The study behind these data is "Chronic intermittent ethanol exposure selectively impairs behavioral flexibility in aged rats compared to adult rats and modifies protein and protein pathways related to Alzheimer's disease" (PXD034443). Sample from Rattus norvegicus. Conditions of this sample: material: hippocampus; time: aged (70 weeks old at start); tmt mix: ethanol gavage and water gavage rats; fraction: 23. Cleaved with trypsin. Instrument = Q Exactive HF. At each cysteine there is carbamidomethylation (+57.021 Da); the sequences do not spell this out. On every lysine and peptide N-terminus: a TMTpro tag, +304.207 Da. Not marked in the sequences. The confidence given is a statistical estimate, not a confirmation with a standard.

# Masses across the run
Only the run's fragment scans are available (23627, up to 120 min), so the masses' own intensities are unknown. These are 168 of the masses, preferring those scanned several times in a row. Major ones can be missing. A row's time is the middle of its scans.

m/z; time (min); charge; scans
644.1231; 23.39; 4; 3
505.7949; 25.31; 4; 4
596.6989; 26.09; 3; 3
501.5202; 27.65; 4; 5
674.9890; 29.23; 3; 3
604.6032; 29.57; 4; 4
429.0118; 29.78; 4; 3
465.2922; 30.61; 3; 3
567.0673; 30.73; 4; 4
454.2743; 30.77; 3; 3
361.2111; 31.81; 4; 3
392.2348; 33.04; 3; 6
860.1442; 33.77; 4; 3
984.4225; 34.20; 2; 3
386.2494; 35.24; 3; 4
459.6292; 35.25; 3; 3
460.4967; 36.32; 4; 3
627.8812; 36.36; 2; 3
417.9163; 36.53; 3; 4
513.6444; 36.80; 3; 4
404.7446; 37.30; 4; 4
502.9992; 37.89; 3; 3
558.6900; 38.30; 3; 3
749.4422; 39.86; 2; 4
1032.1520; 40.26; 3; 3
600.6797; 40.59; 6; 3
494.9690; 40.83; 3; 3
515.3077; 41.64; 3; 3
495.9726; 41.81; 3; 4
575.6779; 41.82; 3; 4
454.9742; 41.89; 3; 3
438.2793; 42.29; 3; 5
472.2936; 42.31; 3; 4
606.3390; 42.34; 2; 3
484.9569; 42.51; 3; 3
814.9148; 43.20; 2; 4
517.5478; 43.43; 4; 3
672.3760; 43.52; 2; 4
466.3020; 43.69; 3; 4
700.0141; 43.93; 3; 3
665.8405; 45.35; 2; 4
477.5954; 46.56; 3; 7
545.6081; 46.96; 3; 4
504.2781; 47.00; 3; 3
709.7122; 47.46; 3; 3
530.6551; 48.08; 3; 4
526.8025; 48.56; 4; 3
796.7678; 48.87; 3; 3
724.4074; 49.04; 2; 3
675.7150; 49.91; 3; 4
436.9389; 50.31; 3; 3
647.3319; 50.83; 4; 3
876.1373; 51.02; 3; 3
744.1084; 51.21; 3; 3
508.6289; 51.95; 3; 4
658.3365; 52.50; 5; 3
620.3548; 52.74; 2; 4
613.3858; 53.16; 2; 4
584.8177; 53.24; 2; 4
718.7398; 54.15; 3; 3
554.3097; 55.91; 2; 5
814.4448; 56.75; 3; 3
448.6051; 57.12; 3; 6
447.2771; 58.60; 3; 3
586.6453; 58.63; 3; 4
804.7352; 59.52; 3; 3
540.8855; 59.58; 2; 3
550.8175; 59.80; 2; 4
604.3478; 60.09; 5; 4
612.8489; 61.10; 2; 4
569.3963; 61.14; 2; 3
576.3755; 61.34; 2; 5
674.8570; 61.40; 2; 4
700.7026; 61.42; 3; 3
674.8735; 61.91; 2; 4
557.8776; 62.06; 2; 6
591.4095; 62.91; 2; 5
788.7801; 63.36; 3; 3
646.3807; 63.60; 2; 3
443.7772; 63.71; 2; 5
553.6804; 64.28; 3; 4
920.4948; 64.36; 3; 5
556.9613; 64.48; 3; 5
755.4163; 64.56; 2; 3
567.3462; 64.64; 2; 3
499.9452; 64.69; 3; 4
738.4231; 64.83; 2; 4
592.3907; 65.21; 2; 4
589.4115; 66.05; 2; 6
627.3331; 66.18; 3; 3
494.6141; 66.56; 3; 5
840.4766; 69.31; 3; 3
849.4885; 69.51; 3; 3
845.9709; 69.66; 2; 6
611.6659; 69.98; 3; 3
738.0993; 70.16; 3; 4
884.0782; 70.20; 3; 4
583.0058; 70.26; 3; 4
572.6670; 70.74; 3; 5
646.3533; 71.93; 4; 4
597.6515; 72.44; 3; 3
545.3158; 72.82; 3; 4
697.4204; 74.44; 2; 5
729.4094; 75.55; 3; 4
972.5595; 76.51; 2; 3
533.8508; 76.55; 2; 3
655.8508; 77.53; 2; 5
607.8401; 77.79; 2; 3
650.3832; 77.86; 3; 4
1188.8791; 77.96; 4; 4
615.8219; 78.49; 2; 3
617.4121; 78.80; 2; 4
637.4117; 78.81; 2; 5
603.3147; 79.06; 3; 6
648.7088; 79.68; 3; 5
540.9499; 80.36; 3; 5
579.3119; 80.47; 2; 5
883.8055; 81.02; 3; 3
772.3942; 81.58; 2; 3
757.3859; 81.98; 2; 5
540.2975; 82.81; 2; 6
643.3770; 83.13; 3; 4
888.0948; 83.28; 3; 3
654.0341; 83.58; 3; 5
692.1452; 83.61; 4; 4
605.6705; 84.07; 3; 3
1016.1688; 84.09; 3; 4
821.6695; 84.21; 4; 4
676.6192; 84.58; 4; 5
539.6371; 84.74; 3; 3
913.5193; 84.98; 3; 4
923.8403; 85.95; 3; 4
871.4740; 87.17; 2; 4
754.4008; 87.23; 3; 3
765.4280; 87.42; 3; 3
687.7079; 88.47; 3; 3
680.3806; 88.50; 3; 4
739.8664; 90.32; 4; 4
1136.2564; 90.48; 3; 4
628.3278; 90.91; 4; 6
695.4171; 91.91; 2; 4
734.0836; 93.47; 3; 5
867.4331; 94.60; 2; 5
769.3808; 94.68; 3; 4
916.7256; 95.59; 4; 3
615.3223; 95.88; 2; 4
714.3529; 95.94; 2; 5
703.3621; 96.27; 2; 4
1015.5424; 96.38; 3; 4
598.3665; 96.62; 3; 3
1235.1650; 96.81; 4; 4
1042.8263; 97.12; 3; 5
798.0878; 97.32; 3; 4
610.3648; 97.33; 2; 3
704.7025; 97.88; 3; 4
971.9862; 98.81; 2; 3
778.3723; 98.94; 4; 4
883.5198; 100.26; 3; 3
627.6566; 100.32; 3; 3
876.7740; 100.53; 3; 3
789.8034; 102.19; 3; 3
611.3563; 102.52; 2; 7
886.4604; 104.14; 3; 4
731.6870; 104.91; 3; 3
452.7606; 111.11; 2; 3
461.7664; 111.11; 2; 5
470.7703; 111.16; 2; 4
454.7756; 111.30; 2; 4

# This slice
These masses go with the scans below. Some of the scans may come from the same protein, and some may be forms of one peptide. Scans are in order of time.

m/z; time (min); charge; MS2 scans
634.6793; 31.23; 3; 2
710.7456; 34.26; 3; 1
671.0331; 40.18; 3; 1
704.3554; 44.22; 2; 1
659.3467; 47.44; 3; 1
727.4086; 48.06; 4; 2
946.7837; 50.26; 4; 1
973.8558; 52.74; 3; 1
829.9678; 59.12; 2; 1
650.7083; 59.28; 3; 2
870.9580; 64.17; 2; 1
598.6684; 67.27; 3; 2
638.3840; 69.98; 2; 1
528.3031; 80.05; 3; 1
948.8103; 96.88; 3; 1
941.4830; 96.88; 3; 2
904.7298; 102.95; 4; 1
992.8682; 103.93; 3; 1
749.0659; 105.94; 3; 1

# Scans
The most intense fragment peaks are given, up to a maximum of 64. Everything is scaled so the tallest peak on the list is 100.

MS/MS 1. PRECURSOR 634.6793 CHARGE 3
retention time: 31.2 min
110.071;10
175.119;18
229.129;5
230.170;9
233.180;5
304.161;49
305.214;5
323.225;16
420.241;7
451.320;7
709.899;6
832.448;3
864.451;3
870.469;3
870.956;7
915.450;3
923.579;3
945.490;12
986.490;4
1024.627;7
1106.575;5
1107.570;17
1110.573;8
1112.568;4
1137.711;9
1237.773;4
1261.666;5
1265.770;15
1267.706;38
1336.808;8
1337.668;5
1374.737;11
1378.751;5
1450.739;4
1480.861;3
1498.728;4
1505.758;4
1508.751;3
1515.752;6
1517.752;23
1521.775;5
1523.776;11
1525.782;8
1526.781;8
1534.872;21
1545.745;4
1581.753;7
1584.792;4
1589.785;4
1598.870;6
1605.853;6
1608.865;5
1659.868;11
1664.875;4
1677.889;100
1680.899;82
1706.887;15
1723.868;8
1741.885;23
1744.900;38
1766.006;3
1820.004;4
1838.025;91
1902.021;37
Interpreted peaks:
y1	175.119
y2	304.161
b1	420.241
b3	923.579
b4	1024.627
b5	1137.711
b6	1265.770
b7	1336.808
b9	1598.870
b10²⁺	864.451
y8-CH4SO	915.450
y9-CH4SO	986.490
b9-CH4SO	1534.872
a6	1237.773
precursor	1902.021
tag ion	305.214
Peptide matches:
1) DKATLQAM[Oxidation]DER	very likely

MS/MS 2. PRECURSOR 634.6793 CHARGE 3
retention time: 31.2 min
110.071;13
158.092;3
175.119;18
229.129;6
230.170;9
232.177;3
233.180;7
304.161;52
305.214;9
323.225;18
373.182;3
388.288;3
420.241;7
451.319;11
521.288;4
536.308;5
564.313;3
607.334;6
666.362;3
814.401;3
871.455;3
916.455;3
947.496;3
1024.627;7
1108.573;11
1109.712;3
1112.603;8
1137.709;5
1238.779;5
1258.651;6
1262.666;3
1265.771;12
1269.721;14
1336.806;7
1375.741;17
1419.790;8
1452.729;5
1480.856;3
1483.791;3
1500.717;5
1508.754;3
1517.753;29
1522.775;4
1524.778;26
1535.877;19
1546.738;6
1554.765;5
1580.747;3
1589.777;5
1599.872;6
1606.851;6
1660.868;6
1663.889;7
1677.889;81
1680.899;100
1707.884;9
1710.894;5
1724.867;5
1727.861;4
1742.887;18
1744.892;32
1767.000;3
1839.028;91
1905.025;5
Same precursor as scan 1 and at about the same time. The peaks in common include that scan's b1, b4, b5, b6, b7, y1 and y2.
Interpreted peaks:
y1	175.119
y2	304.161
b1	420.241
b4	1024.627
b5	1137.709
b6	1265.771
b7	1336.806
y1-NH3	158.092
y7-CH4SO	814.401
b10-NH3	1710.894
a5	1109.712
tag ion	305.214
Peptide matches:
1) DKATLQAM[Oxidation]DER	very likely

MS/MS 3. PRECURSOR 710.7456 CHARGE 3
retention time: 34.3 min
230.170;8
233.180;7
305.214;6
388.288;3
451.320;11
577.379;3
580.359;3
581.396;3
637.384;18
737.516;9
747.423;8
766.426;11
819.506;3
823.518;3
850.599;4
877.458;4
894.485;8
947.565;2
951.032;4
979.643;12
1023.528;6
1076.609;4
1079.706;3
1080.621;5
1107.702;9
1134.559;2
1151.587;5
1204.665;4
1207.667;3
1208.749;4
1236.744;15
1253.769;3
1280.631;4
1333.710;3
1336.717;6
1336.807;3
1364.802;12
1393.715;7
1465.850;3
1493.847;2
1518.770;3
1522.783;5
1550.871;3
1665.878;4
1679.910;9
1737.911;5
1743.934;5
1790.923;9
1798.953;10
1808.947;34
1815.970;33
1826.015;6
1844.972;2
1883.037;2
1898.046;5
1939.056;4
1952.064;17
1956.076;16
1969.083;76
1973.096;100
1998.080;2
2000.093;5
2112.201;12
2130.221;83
Interpreted peaks:
y1	451.320
y2	580.359
y3	637.384
y4	766.426
y5	894.485
y6	1023.528
y7	1151.587
y8	1280.631
y9	1393.715
b1	737.516
b2	850.599
b3	979.643
b4	1107.702
b5	1236.744
b6	1364.802
b7	1493.847
b7²⁺	747.423
b8	1550.871
b9	1679.910
y5-NH3	877.458
y7-NH3	1134.559
a4	1079.706
a5	1208.749
a6	1336.807
a7	1465.850
precursor	2130.221
tag ion	305.214
Peptide matches:
1) KLEQEQEGEK	near certain

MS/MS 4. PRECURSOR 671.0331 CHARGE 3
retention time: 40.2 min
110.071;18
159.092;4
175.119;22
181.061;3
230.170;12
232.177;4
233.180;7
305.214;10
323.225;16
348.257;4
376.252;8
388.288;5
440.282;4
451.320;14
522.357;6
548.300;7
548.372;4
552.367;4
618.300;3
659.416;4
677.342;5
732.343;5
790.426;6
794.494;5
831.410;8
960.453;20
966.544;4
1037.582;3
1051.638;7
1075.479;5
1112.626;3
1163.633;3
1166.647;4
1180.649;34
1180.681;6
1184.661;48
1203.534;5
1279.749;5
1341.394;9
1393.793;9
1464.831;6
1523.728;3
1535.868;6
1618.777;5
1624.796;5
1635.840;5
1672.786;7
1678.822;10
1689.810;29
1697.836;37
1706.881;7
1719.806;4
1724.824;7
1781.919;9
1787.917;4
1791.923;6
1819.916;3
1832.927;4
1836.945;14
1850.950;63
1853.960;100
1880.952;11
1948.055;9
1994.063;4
Interpreted peaks:
y1	175.119
y5	618.300
y6	732.343
y7	831.410
y8	960.453
y9	1075.479
y10	1203.534
y11	1635.840
b1	376.252
b4	1051.638
b5	1180.681
b6	1279.749
b7	1393.793
b8	1464.831
b9	1535.868
a1	348.257
immonium W	159.092
tag ion	305.214
Peptide matches:
1) AKQDEVNAAWDR	near certain

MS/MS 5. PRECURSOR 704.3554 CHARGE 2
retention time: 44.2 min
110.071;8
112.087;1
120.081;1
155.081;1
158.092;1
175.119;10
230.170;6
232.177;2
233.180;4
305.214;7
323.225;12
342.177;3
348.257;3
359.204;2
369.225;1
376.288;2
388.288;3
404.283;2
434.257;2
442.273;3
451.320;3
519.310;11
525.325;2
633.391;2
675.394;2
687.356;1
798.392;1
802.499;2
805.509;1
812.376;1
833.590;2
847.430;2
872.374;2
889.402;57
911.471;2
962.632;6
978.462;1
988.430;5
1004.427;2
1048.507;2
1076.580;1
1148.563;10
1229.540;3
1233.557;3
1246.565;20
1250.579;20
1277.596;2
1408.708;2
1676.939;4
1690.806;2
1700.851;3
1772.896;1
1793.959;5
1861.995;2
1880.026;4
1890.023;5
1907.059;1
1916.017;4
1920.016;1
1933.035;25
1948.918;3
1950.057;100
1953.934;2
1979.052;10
Interpreted peaks:
y1	175.119
y3	359.204
y8	889.402
y9	1004.427
b1	404.283
b2	519.310
b5	847.430
b6	978.462
y1-NH3	158.092
y3-NH3	342.177
y8-NH3	872.374
a1	376.288
immonium R-NH3	112.087
tag ion	305.214
Peptide matches:
1) VDPCAMAPSR	near certain

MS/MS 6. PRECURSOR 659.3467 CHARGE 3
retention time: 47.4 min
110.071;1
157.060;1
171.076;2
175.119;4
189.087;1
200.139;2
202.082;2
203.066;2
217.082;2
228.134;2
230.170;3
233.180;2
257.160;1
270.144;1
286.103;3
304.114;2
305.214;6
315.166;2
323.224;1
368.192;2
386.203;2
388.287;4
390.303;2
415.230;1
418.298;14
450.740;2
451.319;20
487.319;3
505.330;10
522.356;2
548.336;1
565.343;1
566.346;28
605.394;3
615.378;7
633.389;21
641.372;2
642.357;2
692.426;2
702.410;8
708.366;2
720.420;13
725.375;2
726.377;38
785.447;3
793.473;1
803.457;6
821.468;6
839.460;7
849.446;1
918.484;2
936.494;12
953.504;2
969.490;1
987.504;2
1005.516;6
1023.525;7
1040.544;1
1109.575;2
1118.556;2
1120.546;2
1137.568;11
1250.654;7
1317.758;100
Interpreted peaks:
y1	451.319
y2	566.346
y3	726.377
y4	839.460
y5	953.504
y6	1040.544
b1	418.298
b2	505.330
b3	633.389
b4	720.420
b5	821.468
b6	936.494
b7	1023.525
b8	1137.568
b9	1250.654
y2-H2O	548.336
y3-H2O	708.366
b2-H2O	487.319
b3-H2O	615.378
b4-H2O	702.410
b5-H2O	803.457
b6-H2O	918.484
b7-H2O	1005.516
b8-NH3	1120.546
a1	390.303
a3	605.394
a4	692.426
a5	793.473
a8	1109.575
int(ST-H2O)	171.076
int(ST)	189.087
int(NL-CO)	200.139
int(SN)	202.082
int(DS)	203.066
int(TD)	217.082
int(NL)	228.134
int(STD-H2O)	286.103
int(STD)	304.114
int(SNL)	315.166
tag ion	305.214
Peptide matches:
1) LSQSTDSNLCDK	near certain

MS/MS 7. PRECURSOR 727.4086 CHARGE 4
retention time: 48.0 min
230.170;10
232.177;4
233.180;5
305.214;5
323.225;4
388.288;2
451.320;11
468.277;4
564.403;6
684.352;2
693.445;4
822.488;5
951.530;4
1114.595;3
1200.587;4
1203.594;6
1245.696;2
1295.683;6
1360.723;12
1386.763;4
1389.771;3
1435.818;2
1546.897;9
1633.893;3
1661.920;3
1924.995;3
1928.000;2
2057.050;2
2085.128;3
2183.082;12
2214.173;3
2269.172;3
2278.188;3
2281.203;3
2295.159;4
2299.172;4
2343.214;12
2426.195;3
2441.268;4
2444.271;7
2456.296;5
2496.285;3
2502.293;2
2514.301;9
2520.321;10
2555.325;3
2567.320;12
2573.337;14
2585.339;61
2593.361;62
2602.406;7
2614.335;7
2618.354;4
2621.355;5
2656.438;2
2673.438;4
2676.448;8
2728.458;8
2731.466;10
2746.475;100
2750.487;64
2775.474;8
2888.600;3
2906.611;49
Interpreted peaks:
y1	451.320
y2	564.403
y3	693.445
y4	822.488
y5	951.530
y6	1114.595
y7	1546.897
y8	1661.920
b1	468.277
b3	684.352
b5	1245.696
b6	1360.723
b9	2085.128
b10	2214.173
b11	2343.214
b12	2456.296
precursor	2906.611
tag ion	305.214
Peptide matches:
1) YSEKEDKYEEEIK	very likely

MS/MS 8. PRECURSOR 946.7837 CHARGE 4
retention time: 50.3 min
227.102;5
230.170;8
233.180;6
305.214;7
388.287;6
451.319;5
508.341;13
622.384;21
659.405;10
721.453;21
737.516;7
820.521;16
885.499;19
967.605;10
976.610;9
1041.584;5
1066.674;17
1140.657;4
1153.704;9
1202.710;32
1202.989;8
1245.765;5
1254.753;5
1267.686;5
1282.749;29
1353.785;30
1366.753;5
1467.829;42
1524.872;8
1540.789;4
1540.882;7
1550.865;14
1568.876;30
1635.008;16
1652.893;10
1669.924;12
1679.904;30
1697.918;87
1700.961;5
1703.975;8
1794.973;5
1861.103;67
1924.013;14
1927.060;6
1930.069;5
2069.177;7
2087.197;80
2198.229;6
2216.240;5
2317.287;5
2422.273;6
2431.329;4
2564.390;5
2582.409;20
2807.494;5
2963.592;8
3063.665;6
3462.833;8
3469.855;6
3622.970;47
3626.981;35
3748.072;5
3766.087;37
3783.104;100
Interpreted peaks:
y1	451.319
y2	508.341
y3	622.384
y4	721.453
y5	820.521
y7	976.610
y9	1202.710
y10	1635.008
y12	1861.103
y14	2087.197
y15	2216.240
y16	2317.287
y17	2431.329
b1	737.516
b3	967.605
b4	1066.674
b5	1153.704
b6	1282.749
b7	1353.785
b8	1467.829
b9	1568.876
b10	1697.918
b11	1794.973
b12	1924.013
b15	2582.409
b20	3063.665
y14-H2O	2069.177
y15-H2O	2198.229
b9-H2O	1550.865
b10-H2O	1679.904
b15-H2O	2564.390
a6	1254.753
a9	1540.882
a10	1669.924
int(EP)	227.102
int(PEK)	659.405
int(PEPEK)	885.499
tag ion	305.214
Peptide matches:
1) KTEVSEANTEPEPEKPEGVVVNGK	near certain

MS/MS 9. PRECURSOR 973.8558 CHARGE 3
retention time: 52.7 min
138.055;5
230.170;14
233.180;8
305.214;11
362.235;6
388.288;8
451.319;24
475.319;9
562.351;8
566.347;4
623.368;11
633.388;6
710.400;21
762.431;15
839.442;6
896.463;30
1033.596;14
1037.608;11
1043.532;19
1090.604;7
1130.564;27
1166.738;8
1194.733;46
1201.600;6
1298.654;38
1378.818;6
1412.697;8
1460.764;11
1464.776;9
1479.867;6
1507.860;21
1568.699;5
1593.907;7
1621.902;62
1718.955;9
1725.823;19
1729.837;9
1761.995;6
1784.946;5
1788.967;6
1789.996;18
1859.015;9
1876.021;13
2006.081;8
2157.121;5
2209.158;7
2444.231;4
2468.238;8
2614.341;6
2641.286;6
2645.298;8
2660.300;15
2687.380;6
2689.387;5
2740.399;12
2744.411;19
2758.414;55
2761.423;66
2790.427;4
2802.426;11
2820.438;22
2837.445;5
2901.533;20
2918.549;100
Interpreted peaks:
y1	451.319
y2	566.347
y3	623.368
y4	710.400
y5	839.442
y6	896.463
y7	1043.532
y8	1130.564
y9	1201.600
y10	1298.654
y11	1412.697
y14	1725.823
b1	362.235
b2	475.319
b3	562.351
b4	633.388
b5	762.431
b6	1194.733
b8	1378.818
b9	1507.860
b10	1621.902
b11	1718.955
b12	1789.996
b13-H2O	1859.015
b14-H2O	2006.081
a6	1166.738
a9	1479.867
a10	1593.907
a12	1761.995
tag ion	305.214
Peptide matches:
1) GISAEKPSENPASFGESGDK	near certain

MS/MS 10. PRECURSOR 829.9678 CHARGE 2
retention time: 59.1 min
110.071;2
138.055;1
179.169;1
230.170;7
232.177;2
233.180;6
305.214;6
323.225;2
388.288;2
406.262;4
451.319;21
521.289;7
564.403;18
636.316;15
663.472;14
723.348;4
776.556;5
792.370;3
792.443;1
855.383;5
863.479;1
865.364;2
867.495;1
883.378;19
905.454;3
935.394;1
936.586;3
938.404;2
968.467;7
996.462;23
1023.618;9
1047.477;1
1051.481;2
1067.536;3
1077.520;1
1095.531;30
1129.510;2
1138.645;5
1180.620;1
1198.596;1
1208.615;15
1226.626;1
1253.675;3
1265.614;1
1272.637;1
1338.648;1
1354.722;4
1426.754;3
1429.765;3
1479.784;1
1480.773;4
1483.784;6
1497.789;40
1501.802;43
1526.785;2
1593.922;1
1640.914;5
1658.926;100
Interpreted peaks:
y1	451.319
y2	564.403
y3	663.472
y4	776.556
y5	936.586
y6	1023.618
y7	1138.645
y8	1253.675
b1	406.262
b2	521.289
b3	636.316
b4	723.348
b5	883.378
b6	996.462
b7	1095.531
b8	1208.615
b5-H2O	865.364
b7-H2O	1077.520
a5	855.383
a6	968.467
a7	1067.536
a8	1180.620
precursor	1658.926
tag ion	305.214
Peptide matches:
1) TDDSCIVLK	near certain

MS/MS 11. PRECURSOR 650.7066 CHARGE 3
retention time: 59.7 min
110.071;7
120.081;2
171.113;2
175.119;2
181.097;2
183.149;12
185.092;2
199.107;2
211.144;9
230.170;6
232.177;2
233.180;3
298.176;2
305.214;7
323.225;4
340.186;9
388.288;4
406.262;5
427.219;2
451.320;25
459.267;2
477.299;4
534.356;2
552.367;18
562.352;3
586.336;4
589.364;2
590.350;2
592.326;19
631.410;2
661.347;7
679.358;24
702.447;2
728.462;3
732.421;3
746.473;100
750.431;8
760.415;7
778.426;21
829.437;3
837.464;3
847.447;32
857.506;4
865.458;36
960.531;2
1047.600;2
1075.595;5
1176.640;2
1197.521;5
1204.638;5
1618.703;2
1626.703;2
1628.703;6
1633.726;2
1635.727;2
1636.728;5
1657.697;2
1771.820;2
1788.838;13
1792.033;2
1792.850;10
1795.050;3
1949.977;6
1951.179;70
Interpreted peaks:
y1	451.320
y2	552.367
y4	746.473
b1	406.262
b2	477.299
b3	592.326
b4	679.358
b5	778.426
b6	865.458
b8	1075.595
b9	1204.638
y2-H2O	534.356
y3-H2O	631.410
y4-H2O	728.462
y5-H2O	857.506
b4-H2O	661.347
b5-H2O	760.415
b6-H2O	847.447
a5	750.431
a6	837.464
a8	1047.600
a9	1176.640
int(PT-CO)	171.113
int(PT-H2O)	181.097
int(PL-CO)	183.149
int(SP)	185.092
int(PT)	199.107
int(PL)	211.144
int(SPL)	298.176
int(PLE)	340.186
int(SPLE)	427.219
tag ion	305.214
Peptide matches:
1) TADSVSPLEPPTK	near certain

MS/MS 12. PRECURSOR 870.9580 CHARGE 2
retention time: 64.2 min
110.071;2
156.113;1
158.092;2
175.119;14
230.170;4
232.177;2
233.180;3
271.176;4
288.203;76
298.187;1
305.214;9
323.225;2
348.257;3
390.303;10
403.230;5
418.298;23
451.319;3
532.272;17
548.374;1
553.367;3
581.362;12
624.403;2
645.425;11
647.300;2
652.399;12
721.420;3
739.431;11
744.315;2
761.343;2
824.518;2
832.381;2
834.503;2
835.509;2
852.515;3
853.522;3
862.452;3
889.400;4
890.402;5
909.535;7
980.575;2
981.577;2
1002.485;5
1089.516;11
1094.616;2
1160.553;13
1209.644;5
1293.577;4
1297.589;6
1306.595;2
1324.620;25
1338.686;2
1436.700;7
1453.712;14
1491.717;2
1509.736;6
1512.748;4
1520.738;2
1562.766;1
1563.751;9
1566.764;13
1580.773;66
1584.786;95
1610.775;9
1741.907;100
Interpreted peaks:
y1	175.119
y2	288.203
y3	403.230
y4	532.272
y5	647.300
y6	761.343
y7	832.381
y8	889.400
y9	1002.485
y10	1089.516
y11	1160.553
b1	418.298
b2	581.362
b3	652.399
b4	739.431
b5	852.515
b6	909.535
b7	980.575
b8	1094.616
b9	1209.644
b10	1338.686
b11	1453.712
y1-NH3	158.092
y2-NH3	271.176
y6-NH3	744.315
y12-NH3	1306.595
b4-H2O	721.420
b5-H2O	834.503
a1	390.303
a2	553.367
a3	624.403
a5	824.518
precursor-NH3²⁺	862.452
tag ion	305.214
b5-H2O M+1	835.509
b5 M+1	853.522
y8 M+1	890.402
Peptide matches:
1) LYASLGANDEDIR	near certain

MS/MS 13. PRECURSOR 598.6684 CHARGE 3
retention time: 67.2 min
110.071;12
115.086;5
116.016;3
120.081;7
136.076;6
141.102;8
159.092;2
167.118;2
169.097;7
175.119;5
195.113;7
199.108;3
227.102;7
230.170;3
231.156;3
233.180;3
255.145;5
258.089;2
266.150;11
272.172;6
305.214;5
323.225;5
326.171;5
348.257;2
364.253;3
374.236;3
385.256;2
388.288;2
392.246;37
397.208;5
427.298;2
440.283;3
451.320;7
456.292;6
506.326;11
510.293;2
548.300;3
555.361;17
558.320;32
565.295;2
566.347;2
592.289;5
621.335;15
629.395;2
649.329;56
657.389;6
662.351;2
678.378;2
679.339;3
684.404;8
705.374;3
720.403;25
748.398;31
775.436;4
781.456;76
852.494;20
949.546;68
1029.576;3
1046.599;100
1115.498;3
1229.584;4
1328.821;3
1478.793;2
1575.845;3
Interpreted peaks:
y1	175.119
y2	272.172
y3	385.256
y4	456.292
y5	555.361
y6	684.404
y7	781.456
y8	852.494
y9	949.546
y10	1046.599
b1	392.246
b3	649.329
b4	748.398
y2-NH3	255.145
y10-NH3	1029.576
a1	364.253
a3	621.335
a4	720.403
int(PA-CO)	141.102
int(PP-CO)	167.118
int(PA)	169.097
int(PP)	195.113
int(PE-CO)	199.108
int(PE)	227.102
int(PC)	258.089
int(PPA)	266.150
int(PEV)	326.171
int(APEV)	397.208
int(PEVAL)	510.293
int(PAPEVA)	565.295
tag ion	305.214
Peptide matches:
1) SPCVPPAPEVALPR	near certain

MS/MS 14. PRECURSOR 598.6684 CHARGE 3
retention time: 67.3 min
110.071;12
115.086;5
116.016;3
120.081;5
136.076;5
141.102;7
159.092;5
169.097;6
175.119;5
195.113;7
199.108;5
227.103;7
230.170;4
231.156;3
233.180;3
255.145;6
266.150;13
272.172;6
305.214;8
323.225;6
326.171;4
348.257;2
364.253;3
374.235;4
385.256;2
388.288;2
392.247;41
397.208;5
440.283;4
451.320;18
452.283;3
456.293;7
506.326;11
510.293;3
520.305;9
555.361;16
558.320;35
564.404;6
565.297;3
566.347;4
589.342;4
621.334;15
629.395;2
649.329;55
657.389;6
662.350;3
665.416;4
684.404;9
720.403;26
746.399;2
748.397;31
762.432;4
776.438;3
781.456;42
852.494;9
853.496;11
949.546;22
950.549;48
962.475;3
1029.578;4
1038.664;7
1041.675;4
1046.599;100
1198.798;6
The same precursor as scan 13 and at about the same time. The peaks in common include scan 13's y3, y4, y5, y6, y7, y8, y9 and y10.
Interpreted peaks:
y1	175.119
y2	272.172
y3	385.256
y4	456.293
y5	555.361
y6	684.404
y7	781.456
y8	852.494
y9	949.546
y10	1046.599
b1	392.247
b3	649.329
b4	748.397
y2-NH3	255.145
y10-NH3	1029.578
a1	364.253
a3	621.334
a4	720.403
int(PA-CO)	141.102
int(PA)	169.097
int(PP)	195.113
int(PE-CO)	199.108
int(PE)	227.103
int(PPA)	266.150
int(PEV)	326.171
int(APEV)	397.208
int(PEVAL)	510.293
int(PAPEVA)	565.297
tag ion	305.214
Peptide matches:
1) SPCVPPAPEVALPR	near certain

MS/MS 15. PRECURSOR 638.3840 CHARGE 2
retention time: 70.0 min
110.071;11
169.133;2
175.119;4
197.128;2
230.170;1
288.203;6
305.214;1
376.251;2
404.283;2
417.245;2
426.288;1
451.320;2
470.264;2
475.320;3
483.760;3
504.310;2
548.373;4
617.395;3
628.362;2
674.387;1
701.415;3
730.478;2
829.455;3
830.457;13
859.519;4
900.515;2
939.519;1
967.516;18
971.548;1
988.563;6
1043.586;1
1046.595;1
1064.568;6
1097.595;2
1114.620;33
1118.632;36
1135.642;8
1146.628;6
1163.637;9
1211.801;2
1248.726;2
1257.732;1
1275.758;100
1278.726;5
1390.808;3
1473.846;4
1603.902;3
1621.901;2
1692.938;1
Interpreted peaks:
y1	175.119
y2	288.203
y3	417.245
y7	900.515
b1	376.251
b2	504.310
b3	617.395
b4	730.478
b5	859.519
b6	988.563
precursor	1275.758
tag ion	305.214
Peptide matches:
1) AQLLEELR	very likely

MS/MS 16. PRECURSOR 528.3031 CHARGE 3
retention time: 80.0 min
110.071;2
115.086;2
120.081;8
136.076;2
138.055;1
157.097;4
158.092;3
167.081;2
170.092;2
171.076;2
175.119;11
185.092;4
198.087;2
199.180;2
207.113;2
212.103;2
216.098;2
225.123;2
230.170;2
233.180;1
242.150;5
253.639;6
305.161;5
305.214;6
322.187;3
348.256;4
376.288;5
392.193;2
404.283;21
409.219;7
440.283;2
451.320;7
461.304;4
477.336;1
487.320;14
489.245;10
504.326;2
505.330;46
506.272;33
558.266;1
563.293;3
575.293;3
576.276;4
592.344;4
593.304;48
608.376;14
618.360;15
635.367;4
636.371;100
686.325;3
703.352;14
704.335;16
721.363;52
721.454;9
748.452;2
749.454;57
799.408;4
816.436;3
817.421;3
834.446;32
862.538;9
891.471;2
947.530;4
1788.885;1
Interpreted peaks:
y1	175.119
y2	322.187
y3	409.219
y4	506.272
y4²⁺	253.639
y5	593.304
y6	721.363
y7	834.446
y8	947.530
b1	404.283
b2	505.330
b3	636.371
b4	749.454
b5	862.538
y1-NH3	158.092
y2-NH3	305.161
y3-NH3	392.193
y4-NH3	489.245
y5-H2O	575.293
y5-NH3	576.276
y6-H2O	703.352
y6-NH3	704.335
y7-H2O	816.436
y7-NH3	817.421
b2-H2O	487.320
b3-H2O	618.360
a1	376.288
a2	477.336
a3	608.376
a4	721.454
int(SP-CO)	157.097
int(SP-H2O)	167.081
int(SP)	185.092
int(QS-H2O)	198.087
int(QS)	216.098
int(LQ)	242.150
immonium F	120.081
tag ion	305.214
Peptide matches:
1) VTMILQSPSFR	near certain

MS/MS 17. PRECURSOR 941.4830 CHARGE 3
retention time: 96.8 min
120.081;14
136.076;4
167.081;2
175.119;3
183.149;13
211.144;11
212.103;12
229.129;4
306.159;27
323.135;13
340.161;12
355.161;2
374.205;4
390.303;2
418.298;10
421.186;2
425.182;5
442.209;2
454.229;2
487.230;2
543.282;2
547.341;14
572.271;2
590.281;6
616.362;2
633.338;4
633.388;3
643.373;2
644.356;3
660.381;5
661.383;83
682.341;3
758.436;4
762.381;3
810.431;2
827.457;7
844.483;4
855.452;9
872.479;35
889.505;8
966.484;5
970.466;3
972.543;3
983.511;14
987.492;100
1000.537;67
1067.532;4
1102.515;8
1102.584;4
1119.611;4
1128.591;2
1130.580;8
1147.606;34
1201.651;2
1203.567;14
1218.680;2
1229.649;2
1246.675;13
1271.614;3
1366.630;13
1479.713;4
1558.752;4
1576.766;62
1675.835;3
Interpreted peaks:
y1	175.119
y2	306.159
y3	421.186
y5	633.338
y6	762.381
y8	987.492
y9	1102.515
y10	1203.567
y11	1366.630
y12	1479.713
y13	1576.766
y14	1675.835
b1	418.298
b2	547.341
b3	661.383
b4	758.436
b5	872.479
b6	1000.537
b7	1147.606
b8	1246.675
y8-NH3	970.466
y13-H2O	1558.752
b3-H2O	643.373
b3-NH3	644.356
b5-NH3	855.452
b6-NH3	983.511
b7-NH3	1130.580
b8-NH3	1229.649
a1	390.303
a3	633.388
a5	844.483
a6	972.543
a7	1119.611
a8	1218.680
int(PL-CO)	183.149
int(PL)	211.144
int(NP)	212.103
int(PNQ)	340.161
int(PQE)	355.161
int(PLY)	374.205
int(PQEV)	454.229
int(PNQF)	487.230
int(PLYTD)	590.281
int(PQEVLD)	682.341
immonium F	120.081
immonium Y	136.076
Peptide matches:
1) IENPNQFVPLYTDPQEVLDMR	near certain

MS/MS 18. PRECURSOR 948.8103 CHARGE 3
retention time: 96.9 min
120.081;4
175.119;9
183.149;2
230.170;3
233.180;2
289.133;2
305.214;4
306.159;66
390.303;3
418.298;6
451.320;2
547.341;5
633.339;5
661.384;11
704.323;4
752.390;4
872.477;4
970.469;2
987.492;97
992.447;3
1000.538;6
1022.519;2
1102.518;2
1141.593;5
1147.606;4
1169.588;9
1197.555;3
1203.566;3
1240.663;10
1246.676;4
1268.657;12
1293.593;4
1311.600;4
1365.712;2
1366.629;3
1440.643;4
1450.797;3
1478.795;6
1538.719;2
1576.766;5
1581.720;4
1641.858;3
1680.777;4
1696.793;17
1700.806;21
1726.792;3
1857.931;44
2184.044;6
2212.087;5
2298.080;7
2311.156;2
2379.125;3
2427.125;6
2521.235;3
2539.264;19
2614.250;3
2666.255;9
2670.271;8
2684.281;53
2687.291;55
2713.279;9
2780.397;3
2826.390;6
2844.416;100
Interpreted peaks: nothing assigned
Peptide matches: unidentified

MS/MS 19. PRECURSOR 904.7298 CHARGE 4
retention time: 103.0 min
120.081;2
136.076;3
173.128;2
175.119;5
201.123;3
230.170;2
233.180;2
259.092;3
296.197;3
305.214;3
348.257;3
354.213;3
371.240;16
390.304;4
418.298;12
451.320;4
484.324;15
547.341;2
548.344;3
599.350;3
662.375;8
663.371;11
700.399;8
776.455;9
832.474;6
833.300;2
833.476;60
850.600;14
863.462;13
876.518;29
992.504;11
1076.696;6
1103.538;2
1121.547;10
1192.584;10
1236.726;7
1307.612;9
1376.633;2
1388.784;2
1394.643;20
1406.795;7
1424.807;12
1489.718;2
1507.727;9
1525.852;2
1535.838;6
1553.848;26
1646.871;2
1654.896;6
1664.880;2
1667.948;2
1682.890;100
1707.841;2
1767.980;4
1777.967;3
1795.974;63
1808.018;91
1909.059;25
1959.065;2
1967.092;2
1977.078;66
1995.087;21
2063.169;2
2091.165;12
Interpreted peaks:
y1	175.119
y3	371.240
y4	484.324
y5	599.350
y6	700.399
y7	863.462
y8	992.504
y9	1121.547
y10	1192.584
y11	1307.612
y12	1394.643
y13	1507.727
y15	1707.841
b1	418.298
b2	850.600
b4	1076.696
b5	1236.726
b7	1424.807
b8	1553.848
b9	1682.890
b10	1795.974
b11	1909.059
y3-NH3	354.213
y9-H2O	1103.538
y12-H2O	1376.633
y13-H2O	1489.718
b7-H2O	1406.795
b8-H2O	1535.838
b9-H2O	1664.880
b10-H2O	1777.967
b13-H2O	2091.165
a1	390.304
a8	1525.852
a9	1654.896
a10	1767.980
int(LS-CO)	173.128
int(LS)	201.123
int(EE)	259.092
immonium Y	136.076
tag ion	305.214
Peptide matches:
1) LKPECSTEELLSILSDAEEYTDLPVR	near certain

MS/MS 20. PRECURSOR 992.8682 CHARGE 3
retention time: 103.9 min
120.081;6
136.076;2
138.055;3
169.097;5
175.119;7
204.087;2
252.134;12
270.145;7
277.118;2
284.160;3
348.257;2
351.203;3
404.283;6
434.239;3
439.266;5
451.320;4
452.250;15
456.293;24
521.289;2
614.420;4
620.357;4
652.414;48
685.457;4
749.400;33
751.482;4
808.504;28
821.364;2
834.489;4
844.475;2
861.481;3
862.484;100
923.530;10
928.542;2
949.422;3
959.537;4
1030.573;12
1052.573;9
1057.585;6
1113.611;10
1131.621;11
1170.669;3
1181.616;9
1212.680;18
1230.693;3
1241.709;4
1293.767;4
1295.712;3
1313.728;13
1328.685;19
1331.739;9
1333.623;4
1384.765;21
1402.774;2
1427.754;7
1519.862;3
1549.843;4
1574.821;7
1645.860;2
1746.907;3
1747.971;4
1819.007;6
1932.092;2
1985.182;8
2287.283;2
Interpreted peaks:
y1	175.119
y4	456.293
y6	652.414
y7	751.482
y8	808.504
y9	923.530
y10	1052.573
y11	1181.616
y12	1328.685
y13	1427.754
y14	1574.821
y15	1645.860
y16	1746.907
b2	521.289
b3	620.357
b4	749.400
b5	862.484
b6	959.537
b7	1030.573
b8	1131.621
b9	1230.693
b10	1331.739
b11	1402.774
b12	1549.843
y4-NH3	439.266
b5-H2O	844.475
b8-H2O	1113.611
b9-H2O	1212.680
b10-H2O	1313.728
b11-H2O	1384.765
a5	834.489
int(PA)	169.097
int(PAT-H2O)	252.134
int(PAT)	270.145
int(FE)	277.118
immonium F	120.081
Peptide matches:
1) SEVEIPATVTAFVFEEDGVPVPALR	near certain

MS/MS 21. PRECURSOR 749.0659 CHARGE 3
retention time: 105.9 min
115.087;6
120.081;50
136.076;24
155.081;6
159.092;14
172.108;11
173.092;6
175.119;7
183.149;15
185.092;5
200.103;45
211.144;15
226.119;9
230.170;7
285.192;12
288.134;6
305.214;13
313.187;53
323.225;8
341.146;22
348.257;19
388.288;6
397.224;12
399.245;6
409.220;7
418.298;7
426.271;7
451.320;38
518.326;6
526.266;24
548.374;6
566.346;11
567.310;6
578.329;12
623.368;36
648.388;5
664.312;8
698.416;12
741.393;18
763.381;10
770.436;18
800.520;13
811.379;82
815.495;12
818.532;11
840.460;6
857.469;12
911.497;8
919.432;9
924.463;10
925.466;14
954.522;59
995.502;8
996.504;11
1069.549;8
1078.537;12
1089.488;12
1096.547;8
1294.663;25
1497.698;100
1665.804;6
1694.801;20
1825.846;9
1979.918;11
Interpreted peaks: nothing assigned
Peptide matches: no confident match

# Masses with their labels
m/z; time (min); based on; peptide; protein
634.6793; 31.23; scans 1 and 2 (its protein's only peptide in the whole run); DKATLQAM[Oxidation]DER; Kyat1 (rests on one peptide)
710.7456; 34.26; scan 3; KLEQEQEGEK; Add2
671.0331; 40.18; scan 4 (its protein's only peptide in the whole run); AKQDEVNAAWDR; Spta1 (rests on one peptide)
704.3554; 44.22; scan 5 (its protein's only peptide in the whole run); VDPCAMAPSR; Triosephosphate isomerase (A6ILL5) (rests on one peptide)
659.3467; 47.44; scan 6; LSQSTDSNLCDK; Armc8
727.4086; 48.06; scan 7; YSEKEDKYEEEIK; Tpm4
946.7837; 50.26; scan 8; KTEVSEANTEPEPEKPEGVVVNGK; Add2
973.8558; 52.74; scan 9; GISAEKPSENPASFGESGDK; Synrg
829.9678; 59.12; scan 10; TDDSCIVLK; Armc8
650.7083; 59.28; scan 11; TADSVSPLEPPTK; Synrg
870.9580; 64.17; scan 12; LYASLGANDEDIR; Armc8
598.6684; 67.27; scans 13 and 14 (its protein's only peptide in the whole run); SPCVPPAPEVALPR; Inpp5j (rests on one peptide)
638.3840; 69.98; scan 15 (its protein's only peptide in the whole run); AQLLEELR; Pnkd (rests on one peptide)
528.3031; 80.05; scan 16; VTMILQSPSFR; Add2
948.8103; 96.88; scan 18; not assigned; -
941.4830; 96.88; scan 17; IENPNQFVPLYTDPQEVLDMR; Add2
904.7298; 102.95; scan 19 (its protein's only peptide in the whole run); LKPECSTEELLSILSDAEEYTDLPVR; Ascc3 (rests on one peptide)
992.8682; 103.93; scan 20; SEVEIPATVTAFVFEEDGVPVPALR; Add2
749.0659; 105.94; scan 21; not assigned; -

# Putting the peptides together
- Scans 3, 8, 16, 17 and 20: 5 peptides of Beta-adducin (Add2, Q05764). These scans cover residues 54-64, 396-420, 479-499, 576-585 and 628-651 of its 725 residues.
- Scans 6, 10 and 12: 3 peptides of Armadillo repeat-containing protein 8 (Armc8, F1M943). These scans cover residues 271-279, 364-376 and 652-663 of its 673 residues.
- Scans 9 and 11: 2 peptides of Synergin gamma (Synrg, Q9JKC9). These scans cover residues 615-634 and 671-683 of its 1329 residues.